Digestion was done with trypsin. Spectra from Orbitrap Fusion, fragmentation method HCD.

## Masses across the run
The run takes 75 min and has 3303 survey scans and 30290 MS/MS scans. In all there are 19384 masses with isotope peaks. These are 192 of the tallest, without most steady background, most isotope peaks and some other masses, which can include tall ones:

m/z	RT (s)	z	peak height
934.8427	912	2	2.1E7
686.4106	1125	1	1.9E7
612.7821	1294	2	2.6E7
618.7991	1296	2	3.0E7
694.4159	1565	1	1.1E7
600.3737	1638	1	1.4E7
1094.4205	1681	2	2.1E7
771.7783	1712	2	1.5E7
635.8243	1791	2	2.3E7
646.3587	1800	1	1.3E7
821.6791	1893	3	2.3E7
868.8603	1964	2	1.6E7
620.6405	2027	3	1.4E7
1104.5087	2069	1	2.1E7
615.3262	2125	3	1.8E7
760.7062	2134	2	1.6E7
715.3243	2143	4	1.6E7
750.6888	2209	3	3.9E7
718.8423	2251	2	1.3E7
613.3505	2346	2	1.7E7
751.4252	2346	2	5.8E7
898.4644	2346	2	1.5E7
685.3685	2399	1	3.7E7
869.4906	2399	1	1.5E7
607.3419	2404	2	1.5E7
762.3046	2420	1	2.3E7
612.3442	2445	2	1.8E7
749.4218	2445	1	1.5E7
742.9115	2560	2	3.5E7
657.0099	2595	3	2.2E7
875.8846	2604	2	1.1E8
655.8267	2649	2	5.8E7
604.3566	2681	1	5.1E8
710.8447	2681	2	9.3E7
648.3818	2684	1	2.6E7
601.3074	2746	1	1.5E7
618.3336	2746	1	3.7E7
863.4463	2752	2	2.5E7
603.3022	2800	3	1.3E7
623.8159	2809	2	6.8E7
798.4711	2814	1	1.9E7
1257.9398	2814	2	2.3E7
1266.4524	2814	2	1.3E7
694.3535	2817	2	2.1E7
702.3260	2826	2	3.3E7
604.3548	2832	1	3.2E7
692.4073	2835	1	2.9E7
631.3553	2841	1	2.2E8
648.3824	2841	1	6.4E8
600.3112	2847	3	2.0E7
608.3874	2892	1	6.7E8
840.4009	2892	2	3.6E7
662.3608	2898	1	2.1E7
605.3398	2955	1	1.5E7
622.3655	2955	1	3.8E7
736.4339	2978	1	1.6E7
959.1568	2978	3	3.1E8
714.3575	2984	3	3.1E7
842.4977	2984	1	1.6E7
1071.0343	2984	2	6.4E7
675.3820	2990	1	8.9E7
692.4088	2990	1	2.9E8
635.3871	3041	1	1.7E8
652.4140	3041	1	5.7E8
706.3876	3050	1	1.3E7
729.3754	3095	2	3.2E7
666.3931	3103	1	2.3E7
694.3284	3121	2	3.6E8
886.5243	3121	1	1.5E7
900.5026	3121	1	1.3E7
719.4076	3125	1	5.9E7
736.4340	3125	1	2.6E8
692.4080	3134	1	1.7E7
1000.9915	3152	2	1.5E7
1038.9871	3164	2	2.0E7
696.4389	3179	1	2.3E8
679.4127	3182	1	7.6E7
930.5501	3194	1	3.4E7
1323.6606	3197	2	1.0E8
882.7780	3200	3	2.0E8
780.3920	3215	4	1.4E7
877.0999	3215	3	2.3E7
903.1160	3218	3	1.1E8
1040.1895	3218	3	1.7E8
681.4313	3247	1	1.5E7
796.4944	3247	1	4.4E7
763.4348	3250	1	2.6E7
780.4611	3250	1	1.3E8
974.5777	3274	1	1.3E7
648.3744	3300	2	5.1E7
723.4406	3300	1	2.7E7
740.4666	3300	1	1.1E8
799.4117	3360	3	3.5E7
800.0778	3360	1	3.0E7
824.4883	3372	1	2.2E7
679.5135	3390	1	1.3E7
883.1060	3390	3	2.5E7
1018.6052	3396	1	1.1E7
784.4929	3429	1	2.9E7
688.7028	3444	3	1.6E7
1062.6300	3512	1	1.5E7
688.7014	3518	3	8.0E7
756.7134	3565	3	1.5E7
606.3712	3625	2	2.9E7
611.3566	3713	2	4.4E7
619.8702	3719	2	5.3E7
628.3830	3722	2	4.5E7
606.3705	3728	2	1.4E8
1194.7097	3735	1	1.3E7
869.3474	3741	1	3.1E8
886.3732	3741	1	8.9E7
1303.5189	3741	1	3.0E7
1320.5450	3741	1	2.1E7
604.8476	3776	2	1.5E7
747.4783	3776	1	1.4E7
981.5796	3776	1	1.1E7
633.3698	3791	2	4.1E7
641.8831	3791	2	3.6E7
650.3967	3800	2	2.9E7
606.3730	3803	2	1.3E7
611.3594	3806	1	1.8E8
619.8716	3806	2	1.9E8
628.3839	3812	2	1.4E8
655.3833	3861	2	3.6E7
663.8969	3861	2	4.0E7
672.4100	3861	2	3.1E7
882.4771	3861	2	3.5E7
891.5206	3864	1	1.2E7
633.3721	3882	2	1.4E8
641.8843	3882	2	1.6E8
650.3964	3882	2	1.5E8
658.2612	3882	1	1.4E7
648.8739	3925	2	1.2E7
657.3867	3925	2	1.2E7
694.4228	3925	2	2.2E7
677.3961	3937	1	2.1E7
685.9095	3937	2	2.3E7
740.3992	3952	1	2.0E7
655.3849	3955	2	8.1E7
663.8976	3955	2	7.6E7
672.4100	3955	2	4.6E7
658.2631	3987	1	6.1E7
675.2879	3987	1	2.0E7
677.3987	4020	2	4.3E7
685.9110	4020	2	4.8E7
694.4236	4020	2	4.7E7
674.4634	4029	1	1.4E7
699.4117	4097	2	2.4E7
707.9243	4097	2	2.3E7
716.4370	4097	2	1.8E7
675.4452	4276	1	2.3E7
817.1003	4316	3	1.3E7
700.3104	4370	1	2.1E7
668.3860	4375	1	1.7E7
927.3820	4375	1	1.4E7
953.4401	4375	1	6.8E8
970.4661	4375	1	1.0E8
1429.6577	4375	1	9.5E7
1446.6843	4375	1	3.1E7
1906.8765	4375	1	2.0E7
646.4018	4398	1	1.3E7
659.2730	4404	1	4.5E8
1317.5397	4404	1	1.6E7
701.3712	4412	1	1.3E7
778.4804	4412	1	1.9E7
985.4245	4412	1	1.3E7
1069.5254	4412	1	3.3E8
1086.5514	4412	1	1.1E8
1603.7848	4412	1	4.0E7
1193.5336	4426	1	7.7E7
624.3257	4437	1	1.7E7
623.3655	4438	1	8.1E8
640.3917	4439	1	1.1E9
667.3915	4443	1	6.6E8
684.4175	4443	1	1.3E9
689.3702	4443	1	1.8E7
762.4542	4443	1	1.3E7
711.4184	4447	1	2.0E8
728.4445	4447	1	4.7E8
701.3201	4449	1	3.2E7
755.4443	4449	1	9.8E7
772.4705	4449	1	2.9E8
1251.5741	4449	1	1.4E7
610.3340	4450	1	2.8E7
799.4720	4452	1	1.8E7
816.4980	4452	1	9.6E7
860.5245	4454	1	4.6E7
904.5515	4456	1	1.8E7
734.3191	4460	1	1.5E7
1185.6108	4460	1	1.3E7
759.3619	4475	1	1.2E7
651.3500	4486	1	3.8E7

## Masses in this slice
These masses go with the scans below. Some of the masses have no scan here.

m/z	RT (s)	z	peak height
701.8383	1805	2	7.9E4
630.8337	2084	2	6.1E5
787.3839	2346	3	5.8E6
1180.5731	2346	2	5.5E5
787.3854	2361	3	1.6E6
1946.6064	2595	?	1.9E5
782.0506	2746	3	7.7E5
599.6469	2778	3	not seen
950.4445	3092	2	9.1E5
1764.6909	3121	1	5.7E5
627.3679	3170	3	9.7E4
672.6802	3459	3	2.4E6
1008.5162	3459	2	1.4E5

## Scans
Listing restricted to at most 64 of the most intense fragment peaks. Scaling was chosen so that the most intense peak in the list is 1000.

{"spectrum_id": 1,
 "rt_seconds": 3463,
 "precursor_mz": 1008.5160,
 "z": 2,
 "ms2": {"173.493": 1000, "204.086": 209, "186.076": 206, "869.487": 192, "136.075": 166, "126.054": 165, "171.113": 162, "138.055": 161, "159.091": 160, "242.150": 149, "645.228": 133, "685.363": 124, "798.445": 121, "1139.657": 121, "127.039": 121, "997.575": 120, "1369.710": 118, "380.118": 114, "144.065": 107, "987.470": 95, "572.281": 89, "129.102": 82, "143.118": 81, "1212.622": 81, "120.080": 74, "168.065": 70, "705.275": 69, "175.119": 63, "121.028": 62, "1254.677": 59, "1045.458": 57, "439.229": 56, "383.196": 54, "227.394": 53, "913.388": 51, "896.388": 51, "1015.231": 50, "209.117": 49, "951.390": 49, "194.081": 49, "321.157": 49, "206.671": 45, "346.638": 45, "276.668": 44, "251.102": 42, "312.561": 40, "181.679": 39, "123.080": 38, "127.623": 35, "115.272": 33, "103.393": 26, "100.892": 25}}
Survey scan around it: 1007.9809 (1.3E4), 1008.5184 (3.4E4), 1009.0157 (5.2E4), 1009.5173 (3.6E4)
Interpretation: AVAAGNYDDAAKALLAYYR
Confidence in the match: very strong
Peak annotations:
| m/z | ion |
|---|---|
| 136.075 | Y immonium |
| 143.118 | a2 |
| 171.113 | b2 |
| 175.119 | y1 |
| 242.150 | b3 |
| 321.157 | y2-NH3 |
| 572.281 | y4 |
| 685.363 | y5 |
| 798.445 | y6 |
| 869.487 | y7 |
| 997.575 | y8 |
| 1139.657 | y10 |
| 1254.677 | y11 |
| 1369.710 | y12 |

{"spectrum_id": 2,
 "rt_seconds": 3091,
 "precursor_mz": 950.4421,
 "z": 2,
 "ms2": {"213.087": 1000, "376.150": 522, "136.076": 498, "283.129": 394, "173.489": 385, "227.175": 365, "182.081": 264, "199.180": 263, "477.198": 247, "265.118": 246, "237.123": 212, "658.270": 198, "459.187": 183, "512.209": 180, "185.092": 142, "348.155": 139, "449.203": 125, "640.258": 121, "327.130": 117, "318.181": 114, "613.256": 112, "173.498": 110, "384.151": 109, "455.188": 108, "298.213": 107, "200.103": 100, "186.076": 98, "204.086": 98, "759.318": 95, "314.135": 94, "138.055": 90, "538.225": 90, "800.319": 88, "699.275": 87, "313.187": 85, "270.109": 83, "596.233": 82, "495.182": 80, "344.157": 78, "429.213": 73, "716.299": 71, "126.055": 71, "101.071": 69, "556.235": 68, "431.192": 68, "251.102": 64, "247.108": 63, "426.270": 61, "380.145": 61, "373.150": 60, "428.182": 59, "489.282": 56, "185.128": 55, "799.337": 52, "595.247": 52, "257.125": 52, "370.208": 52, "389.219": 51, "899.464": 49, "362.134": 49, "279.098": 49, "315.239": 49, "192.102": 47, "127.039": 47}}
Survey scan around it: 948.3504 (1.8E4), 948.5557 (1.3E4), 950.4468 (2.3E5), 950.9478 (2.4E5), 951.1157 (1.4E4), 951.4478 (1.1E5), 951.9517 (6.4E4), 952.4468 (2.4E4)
Interpretation: ILAQGFGPDNQTPDYTY
Confidence in the match: very strong
Peak annotations:
| m/z | ion |
|---|---|
| 101.071 | Q immonium |
| 136.076 | Y immonium |
| 182.081 | y1 |
| 199.180 | a2 |
| 227.175 | b2 |
| 257.125 | internal-AQG |
| 265.118 | y2-H2O |
| 270.109 | internal-GPD |
| 283.129 | y2 |
| 298.213 | b3 |
| 313.187 | internal-LAQ |
| 314.135 | internal-TPD |
| 327.130 | internal-PDN |
| 344.157 | internal-NQT |
| 362.134 | internal-DYT-H2O |
| 370.208 | internal-LAQG |
| 376.150 | internal-PDY |
| 380.145 | internal-DYT |
| 384.151 | internal-GPDN |
| 426.270 | b4 |
| 428.182 | y3-H2O |
| 455.188 | internal-PDNQ |
| 459.187 | internal-DNQT |
| 477.198 | internal-TPDY |
| 556.235 | internal-PDNQT |
| 640.258 | y5-H2O |
| 658.270 | y5 |
| 759.318 | y6 |
| 899.464 | b9 |

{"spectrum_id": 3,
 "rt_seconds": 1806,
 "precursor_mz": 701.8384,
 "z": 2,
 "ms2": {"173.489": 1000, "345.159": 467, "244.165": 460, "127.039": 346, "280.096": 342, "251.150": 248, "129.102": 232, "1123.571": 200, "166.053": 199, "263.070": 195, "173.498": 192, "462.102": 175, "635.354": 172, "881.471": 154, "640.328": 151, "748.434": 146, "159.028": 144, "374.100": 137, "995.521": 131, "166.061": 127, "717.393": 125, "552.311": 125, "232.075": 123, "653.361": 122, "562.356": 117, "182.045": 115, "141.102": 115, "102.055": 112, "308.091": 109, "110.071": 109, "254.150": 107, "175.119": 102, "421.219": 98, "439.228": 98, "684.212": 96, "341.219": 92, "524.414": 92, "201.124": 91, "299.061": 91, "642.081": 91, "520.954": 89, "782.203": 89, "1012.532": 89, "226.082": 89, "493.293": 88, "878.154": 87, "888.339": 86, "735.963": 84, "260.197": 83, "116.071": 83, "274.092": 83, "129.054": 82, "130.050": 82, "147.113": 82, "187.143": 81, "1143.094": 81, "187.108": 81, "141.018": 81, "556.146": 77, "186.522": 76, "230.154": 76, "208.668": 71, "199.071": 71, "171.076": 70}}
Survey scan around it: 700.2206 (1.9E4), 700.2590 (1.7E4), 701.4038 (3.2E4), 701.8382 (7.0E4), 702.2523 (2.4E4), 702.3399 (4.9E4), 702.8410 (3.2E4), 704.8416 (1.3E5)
Interpretation: IHSTLTLDNQNM[Oxidation]
Confidence in the match: very strong
Peak annotations:
| m/z | ion |
|---|---|
| 102.055 | y1-CH4SO |
| 110.071 | H immonium |
| 166.053 | y1 |
| 251.150 | b2 |
| 263.070 | y2-NH3 |
| 280.096 | y2 |
| 421.219 | b4-H2O |
| 439.228 | b4 |
| 552.311 | b5 |
| 635.354 | b6-H2O |
| 653.361 | b6 |
| 748.434 | b7-H2O |
| 881.471 | b8 |
| 995.521 | b9 |
| 1123.571 | b10 |

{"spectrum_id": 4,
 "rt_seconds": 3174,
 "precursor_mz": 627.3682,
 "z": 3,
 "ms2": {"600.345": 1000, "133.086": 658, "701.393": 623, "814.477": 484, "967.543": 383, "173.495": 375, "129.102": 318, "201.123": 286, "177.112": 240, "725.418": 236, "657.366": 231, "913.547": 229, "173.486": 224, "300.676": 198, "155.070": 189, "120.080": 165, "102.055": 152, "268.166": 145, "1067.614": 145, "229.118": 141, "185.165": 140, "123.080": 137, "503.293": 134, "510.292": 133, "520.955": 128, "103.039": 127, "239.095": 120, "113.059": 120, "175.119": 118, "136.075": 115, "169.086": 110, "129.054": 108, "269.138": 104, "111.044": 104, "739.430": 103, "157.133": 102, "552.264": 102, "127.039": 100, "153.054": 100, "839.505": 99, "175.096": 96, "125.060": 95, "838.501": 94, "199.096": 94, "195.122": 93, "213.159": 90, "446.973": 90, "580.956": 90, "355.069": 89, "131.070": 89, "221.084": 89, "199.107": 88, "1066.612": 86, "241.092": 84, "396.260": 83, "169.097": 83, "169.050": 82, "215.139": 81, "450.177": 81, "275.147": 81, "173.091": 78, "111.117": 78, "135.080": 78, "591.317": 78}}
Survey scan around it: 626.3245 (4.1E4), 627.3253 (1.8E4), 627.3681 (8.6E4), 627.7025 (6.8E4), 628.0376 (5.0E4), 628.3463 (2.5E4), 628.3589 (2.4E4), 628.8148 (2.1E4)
Interpretation: DLTKPAVLEVITPTQVR
Confidence in the match: very strong
Peak annotations:
| m/z | ion |
|---|---|
| 102.055 | E immonium |
| 175.119 | y1 |
| 201.123 | a2 |
| 229.118 | b2 |
| 268.166 | internal-PAV |
| 300.676 | y5++ |
| 396.260 | internal-KPAV |
| 503.293 | y4 |
| 510.292 | internal-PAVLE |
| 600.345 | y5 |
| 701.393 | y6 |
| 725.418 | b7 |
| 814.477 | y7 |
| 838.501 | b8 |
| 839.505 | b8 13C |
| 913.547 | y8 |
| 967.543 | b9 |
| 1066.612 | b10 |

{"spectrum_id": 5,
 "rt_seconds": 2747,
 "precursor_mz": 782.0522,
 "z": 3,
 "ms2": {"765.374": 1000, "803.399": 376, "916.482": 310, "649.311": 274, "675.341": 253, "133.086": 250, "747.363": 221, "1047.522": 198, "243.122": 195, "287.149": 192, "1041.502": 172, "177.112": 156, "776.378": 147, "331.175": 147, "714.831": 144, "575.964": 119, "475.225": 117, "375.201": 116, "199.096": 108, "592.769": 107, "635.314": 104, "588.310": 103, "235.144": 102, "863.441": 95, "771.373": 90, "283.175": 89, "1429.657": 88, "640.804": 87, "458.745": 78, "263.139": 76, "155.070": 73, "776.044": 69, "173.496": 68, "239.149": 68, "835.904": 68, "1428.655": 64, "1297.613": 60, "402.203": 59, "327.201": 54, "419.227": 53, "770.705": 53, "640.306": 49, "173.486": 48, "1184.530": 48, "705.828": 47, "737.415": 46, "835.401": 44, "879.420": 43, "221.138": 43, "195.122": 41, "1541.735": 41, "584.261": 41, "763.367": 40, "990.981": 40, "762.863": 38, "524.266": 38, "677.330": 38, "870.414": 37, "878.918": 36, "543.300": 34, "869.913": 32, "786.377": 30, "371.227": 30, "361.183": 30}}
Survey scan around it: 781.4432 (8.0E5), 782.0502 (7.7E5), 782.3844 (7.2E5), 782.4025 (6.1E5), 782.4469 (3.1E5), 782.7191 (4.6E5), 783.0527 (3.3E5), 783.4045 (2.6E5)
Interpretation: VYTTYRDGNNLMIQSLNADR
Confidence in the match: very strong
Peak annotations:
| m/z | ion |
|---|---|
| 235.144 | a2 |
| 263.139 | b2 |
| 361.183 | y3 |
| 402.203 | y7++ |
| 458.745 | y8++ |
| 475.225 | y4 |
| 524.266 | y9++ |
| 584.261 | b10-NH3++ |
| 588.310 | y5 |
| 592.769 | b10++ |
| 640.306 | b11-H2O++ |
| 640.804 | b11-NH3++ |
| 649.311 | b11++ |
| 675.341 | y6 |
| 705.828 | b12-H2O++ |
| 714.831 | b12++ |
| 762.863 | b13-NH3++ |
| 763.367 | b13-NH3++ 13C |
| 771.373 | b13++ |
| 776.044 | precursor-H2O+++ |
| 776.378 | precursor-NH3+++ |
| 786.377 | y7-NH3 |
| 803.399 | y7 |
| 835.401 | b14++ |
| 835.904 | b14++ 13C |
| 869.913 | b15-H2O++ |
| 870.414 | b15-H2O++ 13C |
| 878.918 | b15++ |
| 879.420 | b15++ 13C |
| 916.482 | y8 |
| 990.981 | y17++ |
| 1041.502 | y18++ |
| 1047.522 | y9 |
| 1184.530 | b10 |
| 1297.613 | b11 |
| 1428.655 | b12 |
| 1429.657 | b12 13C |
| 1541.735 | b13 |

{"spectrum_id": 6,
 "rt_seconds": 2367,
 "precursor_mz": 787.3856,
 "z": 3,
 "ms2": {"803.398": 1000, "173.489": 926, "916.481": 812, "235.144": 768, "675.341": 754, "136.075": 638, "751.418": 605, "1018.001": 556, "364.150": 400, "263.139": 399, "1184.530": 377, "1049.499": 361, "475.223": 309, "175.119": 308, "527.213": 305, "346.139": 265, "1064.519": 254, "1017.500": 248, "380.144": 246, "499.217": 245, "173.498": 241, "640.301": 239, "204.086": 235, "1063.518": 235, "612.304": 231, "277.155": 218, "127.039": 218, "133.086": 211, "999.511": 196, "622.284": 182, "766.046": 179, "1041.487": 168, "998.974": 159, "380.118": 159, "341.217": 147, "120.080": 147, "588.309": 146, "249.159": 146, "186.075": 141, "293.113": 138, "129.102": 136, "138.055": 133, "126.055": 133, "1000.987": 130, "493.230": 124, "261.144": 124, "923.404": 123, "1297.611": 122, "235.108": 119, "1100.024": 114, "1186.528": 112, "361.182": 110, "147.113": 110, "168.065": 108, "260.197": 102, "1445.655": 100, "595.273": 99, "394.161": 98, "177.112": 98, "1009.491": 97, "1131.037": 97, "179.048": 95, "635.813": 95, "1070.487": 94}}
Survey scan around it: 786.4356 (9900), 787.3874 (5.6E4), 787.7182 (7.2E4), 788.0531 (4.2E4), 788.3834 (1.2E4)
Relative to scan 5, the neutral mass is about 16.00 Da heavier. Recurring here: that scan's b10, b11, y3, y4, y5, y6, y7 and y8. Shifted by that mass, divided by the ion's charge: scan 5's y9 to 1063.518, y17++ to 998.974, y18++ to 1049.499.
Interpretation: VYTTYRDGNNLM[Oxidation]IQSLNADR
Confidence in the match: very strong
Peak annotations:
| m/z | ion |
|---|---|
| 136.075 | Y immonium |
| 175.119 | y1 |
| 235.144 | a2 |
| 263.139 | b2 |
| 361.182 | y3 |
| 475.223 | y4 |
| 588.309 | y5 |
| 640.301 | b11-H2O++ |
| 675.341 | y6 |
| 766.046 | precursor-CH4SO+++ |
| 803.398 | y7 |
| 916.481 | y8 |
| 998.974 | y17++ |
| 1017.500 | y18-CH4SO++ |
| 1018.001 | y18-CH4SO++ 13C |
| 1049.499 | y18++ |
| 1063.518 | y9 |
| 1064.519 | y9 13C |
| 1070.487 | b9 |
| 1131.037 | y19++ |
| 1184.530 | b10 |
| 1297.611 | b11 |

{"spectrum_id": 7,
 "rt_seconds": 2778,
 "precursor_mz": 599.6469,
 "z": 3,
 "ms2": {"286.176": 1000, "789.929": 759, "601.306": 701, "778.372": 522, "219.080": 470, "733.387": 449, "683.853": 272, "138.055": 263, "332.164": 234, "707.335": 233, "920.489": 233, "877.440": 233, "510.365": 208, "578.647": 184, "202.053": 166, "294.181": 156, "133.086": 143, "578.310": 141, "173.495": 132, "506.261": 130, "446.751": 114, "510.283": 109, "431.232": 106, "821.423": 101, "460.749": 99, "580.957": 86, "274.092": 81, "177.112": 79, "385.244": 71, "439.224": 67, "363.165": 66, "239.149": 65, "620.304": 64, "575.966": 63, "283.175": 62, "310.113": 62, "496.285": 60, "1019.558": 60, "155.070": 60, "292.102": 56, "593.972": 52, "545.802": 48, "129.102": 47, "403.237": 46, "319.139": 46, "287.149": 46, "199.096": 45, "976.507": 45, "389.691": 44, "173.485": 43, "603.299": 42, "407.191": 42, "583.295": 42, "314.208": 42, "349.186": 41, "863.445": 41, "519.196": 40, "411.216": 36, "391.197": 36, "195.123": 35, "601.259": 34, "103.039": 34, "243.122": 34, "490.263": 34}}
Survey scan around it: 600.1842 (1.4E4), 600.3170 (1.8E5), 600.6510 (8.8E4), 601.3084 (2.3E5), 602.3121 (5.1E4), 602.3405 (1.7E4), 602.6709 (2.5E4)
Interpretation: AM[Oxidation]IVFDKVVASNPDFK
Confidence in the match: very strong
Peak annotations:
| m/z | ion |
|---|---|
| 129.102 | y1-H2O |
| 219.080 | b2 |
| 294.181 | y2 |
| 332.164 | b3 |
| 389.691 | y7++ |
| 391.197 | y3-H2O |
| 403.237 | a4 |
| 411.216 | b7++ |
| 431.232 | b4 |
| 439.224 | y8++ |
| 460.749 | b8++ |
| 490.263 | internal-VFDK |
| 506.261 | y4 |
| 510.283 | b9++ |
| 545.802 | b10++ |
| 575.966 | y15+++ |
| 578.310 | precursor-CH4SO+++ |
| 578.647 | precursor-CH4SO+++ 13C |
| 593.972 | precursor-NH3+++ |
| 620.304 | y5 |
| 683.853 | y12++ |
| 707.335 | y6 |
| 733.387 | y13++ |
| 778.372 | y7 |
| 789.929 | y14++ |
| 821.423 | b7 |
| 863.445 | y15++ |
| 877.440 | y8 |
| 920.489 | b8 |
| 976.507 | y9 |
| 1019.558 | b9 |

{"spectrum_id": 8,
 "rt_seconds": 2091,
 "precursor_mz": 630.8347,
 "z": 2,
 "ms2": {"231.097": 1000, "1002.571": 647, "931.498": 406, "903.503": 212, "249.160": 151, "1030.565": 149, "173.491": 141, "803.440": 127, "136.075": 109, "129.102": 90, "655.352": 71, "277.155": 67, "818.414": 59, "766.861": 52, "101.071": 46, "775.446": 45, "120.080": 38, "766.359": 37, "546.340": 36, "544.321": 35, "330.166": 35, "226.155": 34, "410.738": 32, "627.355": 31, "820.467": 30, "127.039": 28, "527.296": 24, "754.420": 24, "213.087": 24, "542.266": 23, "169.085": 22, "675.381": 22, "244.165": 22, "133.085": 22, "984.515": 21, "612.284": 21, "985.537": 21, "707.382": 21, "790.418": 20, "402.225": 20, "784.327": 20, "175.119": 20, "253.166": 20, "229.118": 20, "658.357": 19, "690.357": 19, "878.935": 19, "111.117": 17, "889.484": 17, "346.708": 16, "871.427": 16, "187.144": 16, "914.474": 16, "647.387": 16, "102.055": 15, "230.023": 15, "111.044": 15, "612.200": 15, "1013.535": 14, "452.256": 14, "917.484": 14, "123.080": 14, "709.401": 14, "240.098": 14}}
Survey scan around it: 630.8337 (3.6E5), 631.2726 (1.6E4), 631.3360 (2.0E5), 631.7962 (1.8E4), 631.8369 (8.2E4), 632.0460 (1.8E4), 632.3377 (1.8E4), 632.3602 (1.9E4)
Interpretation: LYLREQQVPD
Confidence in the match: very strong
Peak annotations:
| m/z | ion |
|---|---|
| 101.071 | Q immonium |
| 102.055 | E immonium |
| 136.075 | Y immonium |
| 213.087 | y2-H2O |
| 231.097 | y2 |
| 249.160 | a2 |
| 277.155 | b2 |
| 330.166 | y3 |
| 402.225 | b6++ |
| 527.296 | internal-LREQ |
| 542.266 | internal-REQQ |
| 546.340 | b4 |
| 647.387 | a5 |
| 658.357 | b5-NH3 |
| 675.381 | b5 |
| 775.446 | a6 |
| 803.440 | b6 |
| 871.427 | y7 |
| 903.503 | a7 |
| 914.474 | b7-NH3 |
| 931.498 | b7 |
| 984.515 | y8 |
| 1002.571 | a8 |
| 1013.535 | b8-NH3 |
| 1030.565 | b8 |

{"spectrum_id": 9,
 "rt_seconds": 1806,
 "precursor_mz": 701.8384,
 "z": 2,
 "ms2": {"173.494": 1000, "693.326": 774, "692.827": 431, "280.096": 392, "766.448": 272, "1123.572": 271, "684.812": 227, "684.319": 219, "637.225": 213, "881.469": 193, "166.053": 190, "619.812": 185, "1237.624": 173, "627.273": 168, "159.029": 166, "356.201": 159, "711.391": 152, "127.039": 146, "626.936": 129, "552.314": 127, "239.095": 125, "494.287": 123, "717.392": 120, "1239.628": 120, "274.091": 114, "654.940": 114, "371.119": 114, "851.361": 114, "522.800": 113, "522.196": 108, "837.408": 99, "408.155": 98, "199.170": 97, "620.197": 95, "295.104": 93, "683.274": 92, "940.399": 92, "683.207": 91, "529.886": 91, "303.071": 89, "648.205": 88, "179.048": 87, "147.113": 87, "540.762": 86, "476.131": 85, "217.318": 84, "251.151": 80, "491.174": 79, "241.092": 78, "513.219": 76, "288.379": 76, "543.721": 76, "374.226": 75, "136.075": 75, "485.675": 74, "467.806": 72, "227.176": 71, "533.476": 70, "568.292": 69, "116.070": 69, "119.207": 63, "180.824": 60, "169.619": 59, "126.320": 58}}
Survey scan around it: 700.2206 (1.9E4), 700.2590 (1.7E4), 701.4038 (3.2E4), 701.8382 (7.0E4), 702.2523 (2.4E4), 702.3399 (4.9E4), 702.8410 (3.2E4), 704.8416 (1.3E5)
The same precursor as scan 3 and at about the same time. Recurring here: scan 3's b2, b5, b8, b10, y1 and y2.
Interpretation: IHSTLTLDNQNM[Oxidation]
Confidence in the match: very strong
Peak annotations:
| m/z | ion |
|---|---|
| 166.053 | y1 |
| 251.151 | b2 |
| 280.096 | y2 |
| 408.155 | y3 |
| 522.196 | y4 |
| 552.314 | b5 |
| 620.197 | y5-NH3 |
| 637.225 | y5 |
| 692.827 | precursor-H2O++ |
| 693.326 | precursor-NH3++ |
| 766.448 | b7 |
| 851.361 | y7 |
| 881.469 | b8 |
| 1123.572 | b10 |
| 1237.624 | b11 |

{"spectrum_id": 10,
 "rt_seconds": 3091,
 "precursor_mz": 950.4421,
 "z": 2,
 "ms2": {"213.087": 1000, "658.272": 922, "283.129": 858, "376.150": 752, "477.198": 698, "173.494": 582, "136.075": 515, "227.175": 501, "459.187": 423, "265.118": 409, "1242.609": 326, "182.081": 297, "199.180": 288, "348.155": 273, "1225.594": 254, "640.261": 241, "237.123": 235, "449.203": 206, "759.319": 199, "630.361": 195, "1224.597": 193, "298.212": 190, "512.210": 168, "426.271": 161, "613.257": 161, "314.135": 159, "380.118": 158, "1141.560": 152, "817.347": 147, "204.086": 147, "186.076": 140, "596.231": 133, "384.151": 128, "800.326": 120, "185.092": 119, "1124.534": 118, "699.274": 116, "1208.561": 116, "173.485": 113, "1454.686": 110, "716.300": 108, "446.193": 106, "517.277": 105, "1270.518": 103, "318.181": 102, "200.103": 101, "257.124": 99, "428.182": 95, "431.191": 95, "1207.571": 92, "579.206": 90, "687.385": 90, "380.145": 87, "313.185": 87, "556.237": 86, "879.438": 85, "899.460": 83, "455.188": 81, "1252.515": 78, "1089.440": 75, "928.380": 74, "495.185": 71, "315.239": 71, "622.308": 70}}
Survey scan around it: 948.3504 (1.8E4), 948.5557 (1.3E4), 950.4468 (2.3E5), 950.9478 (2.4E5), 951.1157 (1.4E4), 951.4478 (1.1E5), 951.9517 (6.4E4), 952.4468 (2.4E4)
Same precursor as scan 2 and at about the same time. Recurring here: scan 2's b2, b3, b4, b9, y1, y2, y5 and y6.
Interpretation: ILAQGFGPDNQTPDYTY
Confidence in the match: very strong
Peak annotations:
| m/z | ion |
|---|---|
| 136.075 | Y immonium |
| 182.081 | y1 |
| 185.092 | internal-PD-CO |
| 199.180 | a2 |
| 200.103 | internal-AQ |
| 213.087 | internal-PD |
| 227.175 | b2 |
| 257.124 | internal-AQG |
| 265.118 | y2-H2O |
| 283.129 | y2 |
| 298.212 | b3 |
| 313.185 | internal-LAQ |
| 314.135 | internal-TPD |
| 376.150 | internal-PDY |
| 380.145 | internal-DYT |
| 384.151 | internal-GPDN |
| 426.271 | b4 |
| 428.182 | y3-H2O |
| 446.193 | y3 |
| 455.188 | internal-PDNQ |
| 477.198 | internal-TPDY |
| 556.237 | internal-PDNQT |
| 630.361 | b6 |
| 640.261 | y5-H2O |
| 658.272 | y5 |
| 687.385 | b7 |
| 759.319 | y6 |
| 899.460 | b9 |
| 1124.534 | b11-NH3 |
| 1141.560 | b11 |
| 1224.597 | b12-H2O |
| 1225.594 | b12-NH3 |
| 1242.609 | b12 |
| 1252.515 | y11-H2O |
| 1270.518 | y11 |
| 1454.686 | b14 |

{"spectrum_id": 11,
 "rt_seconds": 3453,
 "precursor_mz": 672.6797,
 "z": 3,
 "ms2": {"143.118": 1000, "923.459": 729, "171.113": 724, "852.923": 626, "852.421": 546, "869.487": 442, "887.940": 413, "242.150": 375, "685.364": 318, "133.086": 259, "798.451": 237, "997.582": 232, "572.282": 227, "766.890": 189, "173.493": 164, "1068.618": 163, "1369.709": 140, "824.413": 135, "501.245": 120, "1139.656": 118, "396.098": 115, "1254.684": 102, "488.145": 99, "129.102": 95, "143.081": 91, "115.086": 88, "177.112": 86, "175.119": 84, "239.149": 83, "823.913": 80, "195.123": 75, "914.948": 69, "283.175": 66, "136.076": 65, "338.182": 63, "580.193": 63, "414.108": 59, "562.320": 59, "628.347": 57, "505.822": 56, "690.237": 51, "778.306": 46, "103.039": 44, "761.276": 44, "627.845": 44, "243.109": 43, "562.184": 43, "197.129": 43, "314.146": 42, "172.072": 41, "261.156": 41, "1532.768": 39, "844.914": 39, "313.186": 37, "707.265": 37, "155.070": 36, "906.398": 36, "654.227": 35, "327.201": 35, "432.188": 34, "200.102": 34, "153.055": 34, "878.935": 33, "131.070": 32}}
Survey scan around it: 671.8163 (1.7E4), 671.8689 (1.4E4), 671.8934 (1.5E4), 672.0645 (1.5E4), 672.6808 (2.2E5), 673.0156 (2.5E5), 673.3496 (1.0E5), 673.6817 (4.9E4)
The same neutral mass as scan 1, in a different charge state and at about the same time. Shared peaks include that scan's y4, y5, y6, y7, y8, y10, y11 and y12.
Interpretation: AVAAGNYDDAAKALLAYYR
Confidence in the match: very strong
Peak annotations:
| m/z | ion |
|---|---|
| 115.086 | internal-AA-CO |
| 136.076 | Y immonium |
| 143.081 | internal-AA |
| 143.118 | a2 |
| 171.113 | b2 |
| 172.072 | internal-GN |
| 175.119 | y1 |
| 200.102 | internal-AAG |
| 242.150 | b3 |
| 243.109 | internal-AGN |
| 313.186 | b4 |
| 314.146 | internal-AAGN |
| 338.182 | y2 |
| 501.245 | y3 |
| 572.282 | y4 |
| 627.845 | y11++ |
| 628.347 | y11++ 13C |
| 685.364 | y5 |
| 766.890 | y13++ |
| 798.451 | y6 |
| 823.913 | y14++ |
| 824.413 | y14++ 13C |
| 852.421 | y15++ |
| 852.923 | y15++ 13C |
| 869.487 | y7 |
| 878.935 | y16-H2O++ |
| 887.940 | y16++ |
| 914.948 | y17-NH3++ |
| 923.459 | y17++ |
| 997.582 | y8 |
| 1068.618 | y9 |
| 1139.656 | y10 |
| 1254.684 | y11 |
| 1369.709 | y12 |
| 1532.768 | y13 |

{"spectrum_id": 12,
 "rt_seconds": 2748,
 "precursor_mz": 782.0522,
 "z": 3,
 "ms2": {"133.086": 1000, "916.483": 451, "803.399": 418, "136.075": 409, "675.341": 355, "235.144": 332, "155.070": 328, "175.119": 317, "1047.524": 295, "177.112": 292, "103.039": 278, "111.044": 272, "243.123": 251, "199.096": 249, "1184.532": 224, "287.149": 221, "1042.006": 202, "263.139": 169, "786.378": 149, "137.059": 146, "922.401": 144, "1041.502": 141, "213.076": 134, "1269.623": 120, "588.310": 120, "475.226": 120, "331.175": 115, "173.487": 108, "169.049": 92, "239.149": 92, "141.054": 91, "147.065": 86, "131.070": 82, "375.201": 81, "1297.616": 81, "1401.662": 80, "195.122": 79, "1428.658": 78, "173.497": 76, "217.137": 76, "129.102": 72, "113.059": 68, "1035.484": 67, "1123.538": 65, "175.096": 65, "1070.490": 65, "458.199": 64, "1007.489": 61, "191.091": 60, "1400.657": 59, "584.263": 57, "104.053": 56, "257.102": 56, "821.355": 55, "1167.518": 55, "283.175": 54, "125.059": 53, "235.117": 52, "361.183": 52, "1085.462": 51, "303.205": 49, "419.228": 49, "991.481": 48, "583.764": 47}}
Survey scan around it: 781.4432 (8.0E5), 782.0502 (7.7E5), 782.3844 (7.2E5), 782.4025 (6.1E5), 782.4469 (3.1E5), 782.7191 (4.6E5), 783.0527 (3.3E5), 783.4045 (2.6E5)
The same precursor as scan 5 and at about the same time. Shared peaks include scan 5's y3, y4, y5, y6, y7, y8, y9 and y18++.
Interpretation: VYTTYRDGNNLMIQSLNADR
Confidence in the match: very strong
Peak annotations:
| m/z | ion |
|---|---|
| 104.053 | M immonium |
| 136.075 | Y immonium |
| 175.119 | y1 |
| 235.144 | a2 |
| 263.139 | b2 |
| 361.183 | y3 |
| 458.199 | y4-NH3 |
| 475.226 | y4 |
| 583.764 | b10-H2O++ |
| 584.263 | b10-H2O++ 13C |
| 588.310 | y5 |
| 675.341 | y6 |
| 786.378 | y7-NH3 |
| 803.399 | y7 |
| 916.483 | y8 |
| 1041.502 | y18++ |
| 1042.006 | y18++ 13C |
| 1047.524 | y9 |
| 1070.490 | b9 |
| 1184.532 | b10 |
| 1269.623 | a11 |
| 1297.616 | b11 |
| 1400.657 | a12 |
| 1401.662 | a12 13C |
| 1428.658 | b12 |

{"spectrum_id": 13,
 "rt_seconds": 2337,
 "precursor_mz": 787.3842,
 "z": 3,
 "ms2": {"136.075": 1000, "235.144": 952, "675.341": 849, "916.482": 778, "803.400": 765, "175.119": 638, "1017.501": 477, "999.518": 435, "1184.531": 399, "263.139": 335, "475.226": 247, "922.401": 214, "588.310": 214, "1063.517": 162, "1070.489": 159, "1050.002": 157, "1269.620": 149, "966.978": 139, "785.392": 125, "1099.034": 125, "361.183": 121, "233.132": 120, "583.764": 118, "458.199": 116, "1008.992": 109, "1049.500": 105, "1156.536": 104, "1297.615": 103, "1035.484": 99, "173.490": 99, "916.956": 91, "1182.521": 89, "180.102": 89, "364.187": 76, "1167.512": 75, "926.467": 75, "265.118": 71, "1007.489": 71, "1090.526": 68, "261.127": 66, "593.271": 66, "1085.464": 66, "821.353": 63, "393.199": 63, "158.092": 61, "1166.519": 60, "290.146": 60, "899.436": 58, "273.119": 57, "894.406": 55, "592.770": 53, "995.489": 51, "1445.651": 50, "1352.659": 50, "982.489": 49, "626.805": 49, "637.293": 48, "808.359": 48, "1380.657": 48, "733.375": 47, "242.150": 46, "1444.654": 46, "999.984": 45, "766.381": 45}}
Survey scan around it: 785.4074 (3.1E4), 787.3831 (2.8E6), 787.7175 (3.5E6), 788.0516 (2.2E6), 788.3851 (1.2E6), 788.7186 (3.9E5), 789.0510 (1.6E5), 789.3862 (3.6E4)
Same precursor as scan 6 and at about the same time. The peaks in common include scan 6's y3, y4, y5, y6, y7, y8, y9 and y18++.
Interpretation: VYTTYRDGNNLM[Oxidation]IQSLNADR
Confidence in the match: very strong
Peak annotations:
| m/z | ion |
|---|---|
| 136.075 | Y immonium |
| 158.092 | y1-NH3 |
| 175.119 | y1 |
| 233.132 | internal-LM[Oxidation]-CO |
| 235.144 | a2 |
| 242.150 | internal-IQ |
| 261.127 | internal-LM[Oxidation] |
| 263.139 | b2 |
| 265.118 | internal-YT |
| 273.119 | y2-NH3 |
| 290.146 | y2 |
| 361.183 | y3 |
| 364.187 | b3 |
| 393.199 | y7-H2O++ |
| 458.199 | y4-NH3 |
| 475.226 | y4 |
| 583.764 | b10-H2O++ |
| 588.310 | y5 |
| 592.770 | b10++ |
| 593.271 | b10++ 13C |
| 675.341 | y6 |
| 766.381 | b6-H2O |
| 785.392 | y7-H2O |
| 803.400 | y7 |
| 916.482 | y8 |
| 999.518 | y9-CH4SO |
| 1017.501 | y18-CH4SO++ |
| 1049.500 | y18++ |
| 1050.002 | y18++ 13C |
| 1063.517 | y9 |
| 1070.489 | b9 |
| 1156.536 | a10 |
| 1166.519 | b10-H2O |
| 1167.512 | b10-NH3 |
| 1184.531 | b10 |
| 1269.620 | a11 |
| 1297.615 | b11 |
| 1380.657 | b12-CH4SO |
| 1444.654 | b12 |
| 1445.651 | b12 13C |

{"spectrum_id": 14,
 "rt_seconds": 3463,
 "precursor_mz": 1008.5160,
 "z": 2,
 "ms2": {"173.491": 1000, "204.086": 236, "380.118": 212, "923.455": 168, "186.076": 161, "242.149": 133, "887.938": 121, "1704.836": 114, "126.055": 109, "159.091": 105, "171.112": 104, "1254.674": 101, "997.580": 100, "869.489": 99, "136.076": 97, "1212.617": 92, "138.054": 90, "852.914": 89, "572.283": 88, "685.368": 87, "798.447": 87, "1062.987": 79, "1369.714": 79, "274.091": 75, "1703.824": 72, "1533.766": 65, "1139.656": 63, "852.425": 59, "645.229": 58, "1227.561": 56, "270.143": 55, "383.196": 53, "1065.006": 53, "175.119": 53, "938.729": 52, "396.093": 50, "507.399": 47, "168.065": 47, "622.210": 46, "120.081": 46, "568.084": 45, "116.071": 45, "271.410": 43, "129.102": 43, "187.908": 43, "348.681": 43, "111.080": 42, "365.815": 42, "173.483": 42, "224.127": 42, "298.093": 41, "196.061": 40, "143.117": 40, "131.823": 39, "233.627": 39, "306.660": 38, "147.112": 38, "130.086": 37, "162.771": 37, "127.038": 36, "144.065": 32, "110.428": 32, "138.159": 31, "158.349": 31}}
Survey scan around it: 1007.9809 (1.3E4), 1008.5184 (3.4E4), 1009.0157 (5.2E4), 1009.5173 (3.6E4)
The same precursor as scan 1 and at about the same time. Shared peaks include scan 1's y4, y5, y6, y7, y8, y10, y11 and y12.
Interpretation: AVAAGNYDDAAKALLAYYR
Confidence in the match: very strong
Peak annotations:
| m/z | ion |
|---|---|
| 136.076 | Y immonium |
| 143.117 | a2 |
| 171.112 | b2 |
| 175.119 | y1 |
| 242.149 | b3 |
| 572.283 | y4 |
| 685.368 | y5 |
| 798.447 | y6 |
| 852.425 | y15++ |
| 869.489 | y7 |
| 887.938 | y16++ |
| 923.455 | y17++ |
| 997.580 | y8 |
| 1139.656 | y10 |
| 1254.674 | y11 |
| 1369.714 | y12 |
| 1703.824 | y15 |
| 1704.836 | y15 13C |

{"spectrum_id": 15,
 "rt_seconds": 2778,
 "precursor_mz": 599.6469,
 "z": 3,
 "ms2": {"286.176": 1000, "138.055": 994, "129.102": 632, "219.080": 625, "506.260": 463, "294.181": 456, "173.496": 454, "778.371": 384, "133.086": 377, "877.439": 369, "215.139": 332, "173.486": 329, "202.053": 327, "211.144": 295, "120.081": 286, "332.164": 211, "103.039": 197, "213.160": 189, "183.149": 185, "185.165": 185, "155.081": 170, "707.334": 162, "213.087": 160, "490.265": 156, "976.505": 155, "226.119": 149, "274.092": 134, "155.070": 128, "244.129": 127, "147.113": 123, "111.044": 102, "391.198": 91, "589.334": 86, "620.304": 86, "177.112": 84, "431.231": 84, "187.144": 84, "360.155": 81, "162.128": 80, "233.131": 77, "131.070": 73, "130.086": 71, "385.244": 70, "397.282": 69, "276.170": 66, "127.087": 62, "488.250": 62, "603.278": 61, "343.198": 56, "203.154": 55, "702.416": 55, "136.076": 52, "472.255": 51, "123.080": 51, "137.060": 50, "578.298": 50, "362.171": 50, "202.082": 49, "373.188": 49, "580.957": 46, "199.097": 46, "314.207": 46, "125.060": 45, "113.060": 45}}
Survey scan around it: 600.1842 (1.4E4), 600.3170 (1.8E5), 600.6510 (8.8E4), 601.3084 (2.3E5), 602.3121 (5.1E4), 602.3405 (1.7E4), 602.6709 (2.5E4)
The same precursor as scan 7 and at about the same time. Recurring here: that scan's b4, y2, y4, y5, y6, y7, y8 and y9.
Interpretation: AM[Oxidation]IVFDKVVASNPDFK
Confidence in the match: very strong
Peak annotations:
| m/z | ion |
|---|---|
| 120.081 | F immonium |
| 129.102 | y1-H2O |
| 130.086 | y1-NH3 |
| 147.113 | y1 |
| 155.081 | b2-CH4SO |
| 219.080 | b2 |
| 276.170 | y2-H2O |
| 294.181 | y2 |
| 332.164 | b3 |
| 343.198 | internal-DKV |
| 360.155 | internal-PDF |
| 362.171 | internal-VFD |
| 391.198 | y3-H2O |
| 431.231 | b4 |
| 488.250 | y4-H2O |
| 490.265 | internal-VFDK |
| 506.260 | y4 |
| 578.298 | b5 |
| 603.278 | y5-NH3 |
| 620.304 | y5 |
| 707.334 | y6 |
| 778.371 | y7 |
| 877.439 | y8 |
| 976.505 | y9 |

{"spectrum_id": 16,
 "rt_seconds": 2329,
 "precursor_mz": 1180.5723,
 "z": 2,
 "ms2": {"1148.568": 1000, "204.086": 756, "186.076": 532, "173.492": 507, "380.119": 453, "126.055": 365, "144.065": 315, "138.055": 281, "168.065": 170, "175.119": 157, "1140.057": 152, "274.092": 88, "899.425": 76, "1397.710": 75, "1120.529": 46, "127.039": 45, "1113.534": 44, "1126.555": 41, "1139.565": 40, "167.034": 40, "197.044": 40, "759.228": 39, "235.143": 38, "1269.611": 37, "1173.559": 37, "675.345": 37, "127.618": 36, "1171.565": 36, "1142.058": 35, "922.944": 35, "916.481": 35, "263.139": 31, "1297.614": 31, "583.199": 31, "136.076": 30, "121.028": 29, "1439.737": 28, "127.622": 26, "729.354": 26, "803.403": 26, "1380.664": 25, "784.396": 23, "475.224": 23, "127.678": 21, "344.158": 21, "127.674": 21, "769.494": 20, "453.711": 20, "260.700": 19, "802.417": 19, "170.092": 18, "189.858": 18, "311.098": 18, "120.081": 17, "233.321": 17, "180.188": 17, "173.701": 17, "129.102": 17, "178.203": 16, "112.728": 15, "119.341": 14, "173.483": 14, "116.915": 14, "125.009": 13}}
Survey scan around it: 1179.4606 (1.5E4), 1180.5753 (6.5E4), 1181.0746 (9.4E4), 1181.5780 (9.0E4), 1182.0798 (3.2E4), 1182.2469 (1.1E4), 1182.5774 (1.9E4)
Same neutral mass as scan 13, at another charge and at about the same time. The peaks in common include scan 13's b2, b11, y1, y4, y6, y7 and y8.
Interpretation: VYTTYRDGNNLM[Oxidation]IQSLNADR
Confidence in the match: strong
Peak annotations:
| m/z | ion |
|---|---|
| 136.076 | Y immonium |
| 175.119 | y1 |
| 235.143 | a2 |
| 263.139 | b2 |
| 344.158 | y3-NH3 |
| 475.224 | y4 |
| 675.345 | y6 |
| 784.396 | b6 |
| 803.403 | y7 |
| 899.425 | b7 |
| 916.481 | y8 |
| 1148.568 | precursor-CH4SO++ |
| 1171.565 | precursor-H2O++ |
| 1297.614 | b11 |
| 1397.710 | y13-CH4SO |

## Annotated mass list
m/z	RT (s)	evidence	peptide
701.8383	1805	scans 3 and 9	IHSTLTLDNQNM[Oxidation]
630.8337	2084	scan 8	LYLREQQVPD
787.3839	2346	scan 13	VYTTYRDGNNLM[Oxidation]IQSLNADR
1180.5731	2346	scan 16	VYTTYRDGNNLM[Oxidation]IQSLNADR
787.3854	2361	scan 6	VYTTYRDGNNLM[Oxidation]IQSLNADR
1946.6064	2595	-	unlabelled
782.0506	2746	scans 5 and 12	VYTTYRDGNNLMIQSLNADR
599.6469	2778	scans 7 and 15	AM[Oxidation]IVFDKVVASNPDFK
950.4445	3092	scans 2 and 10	ILAQGFGPDNQTPDYTY
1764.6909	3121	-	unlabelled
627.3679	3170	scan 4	DLTKPAVLEVITPTQVR
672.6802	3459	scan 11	AVAAGNYDDAAKALLAYYR
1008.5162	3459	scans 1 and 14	AVAAGNYDDAAKALLAYYR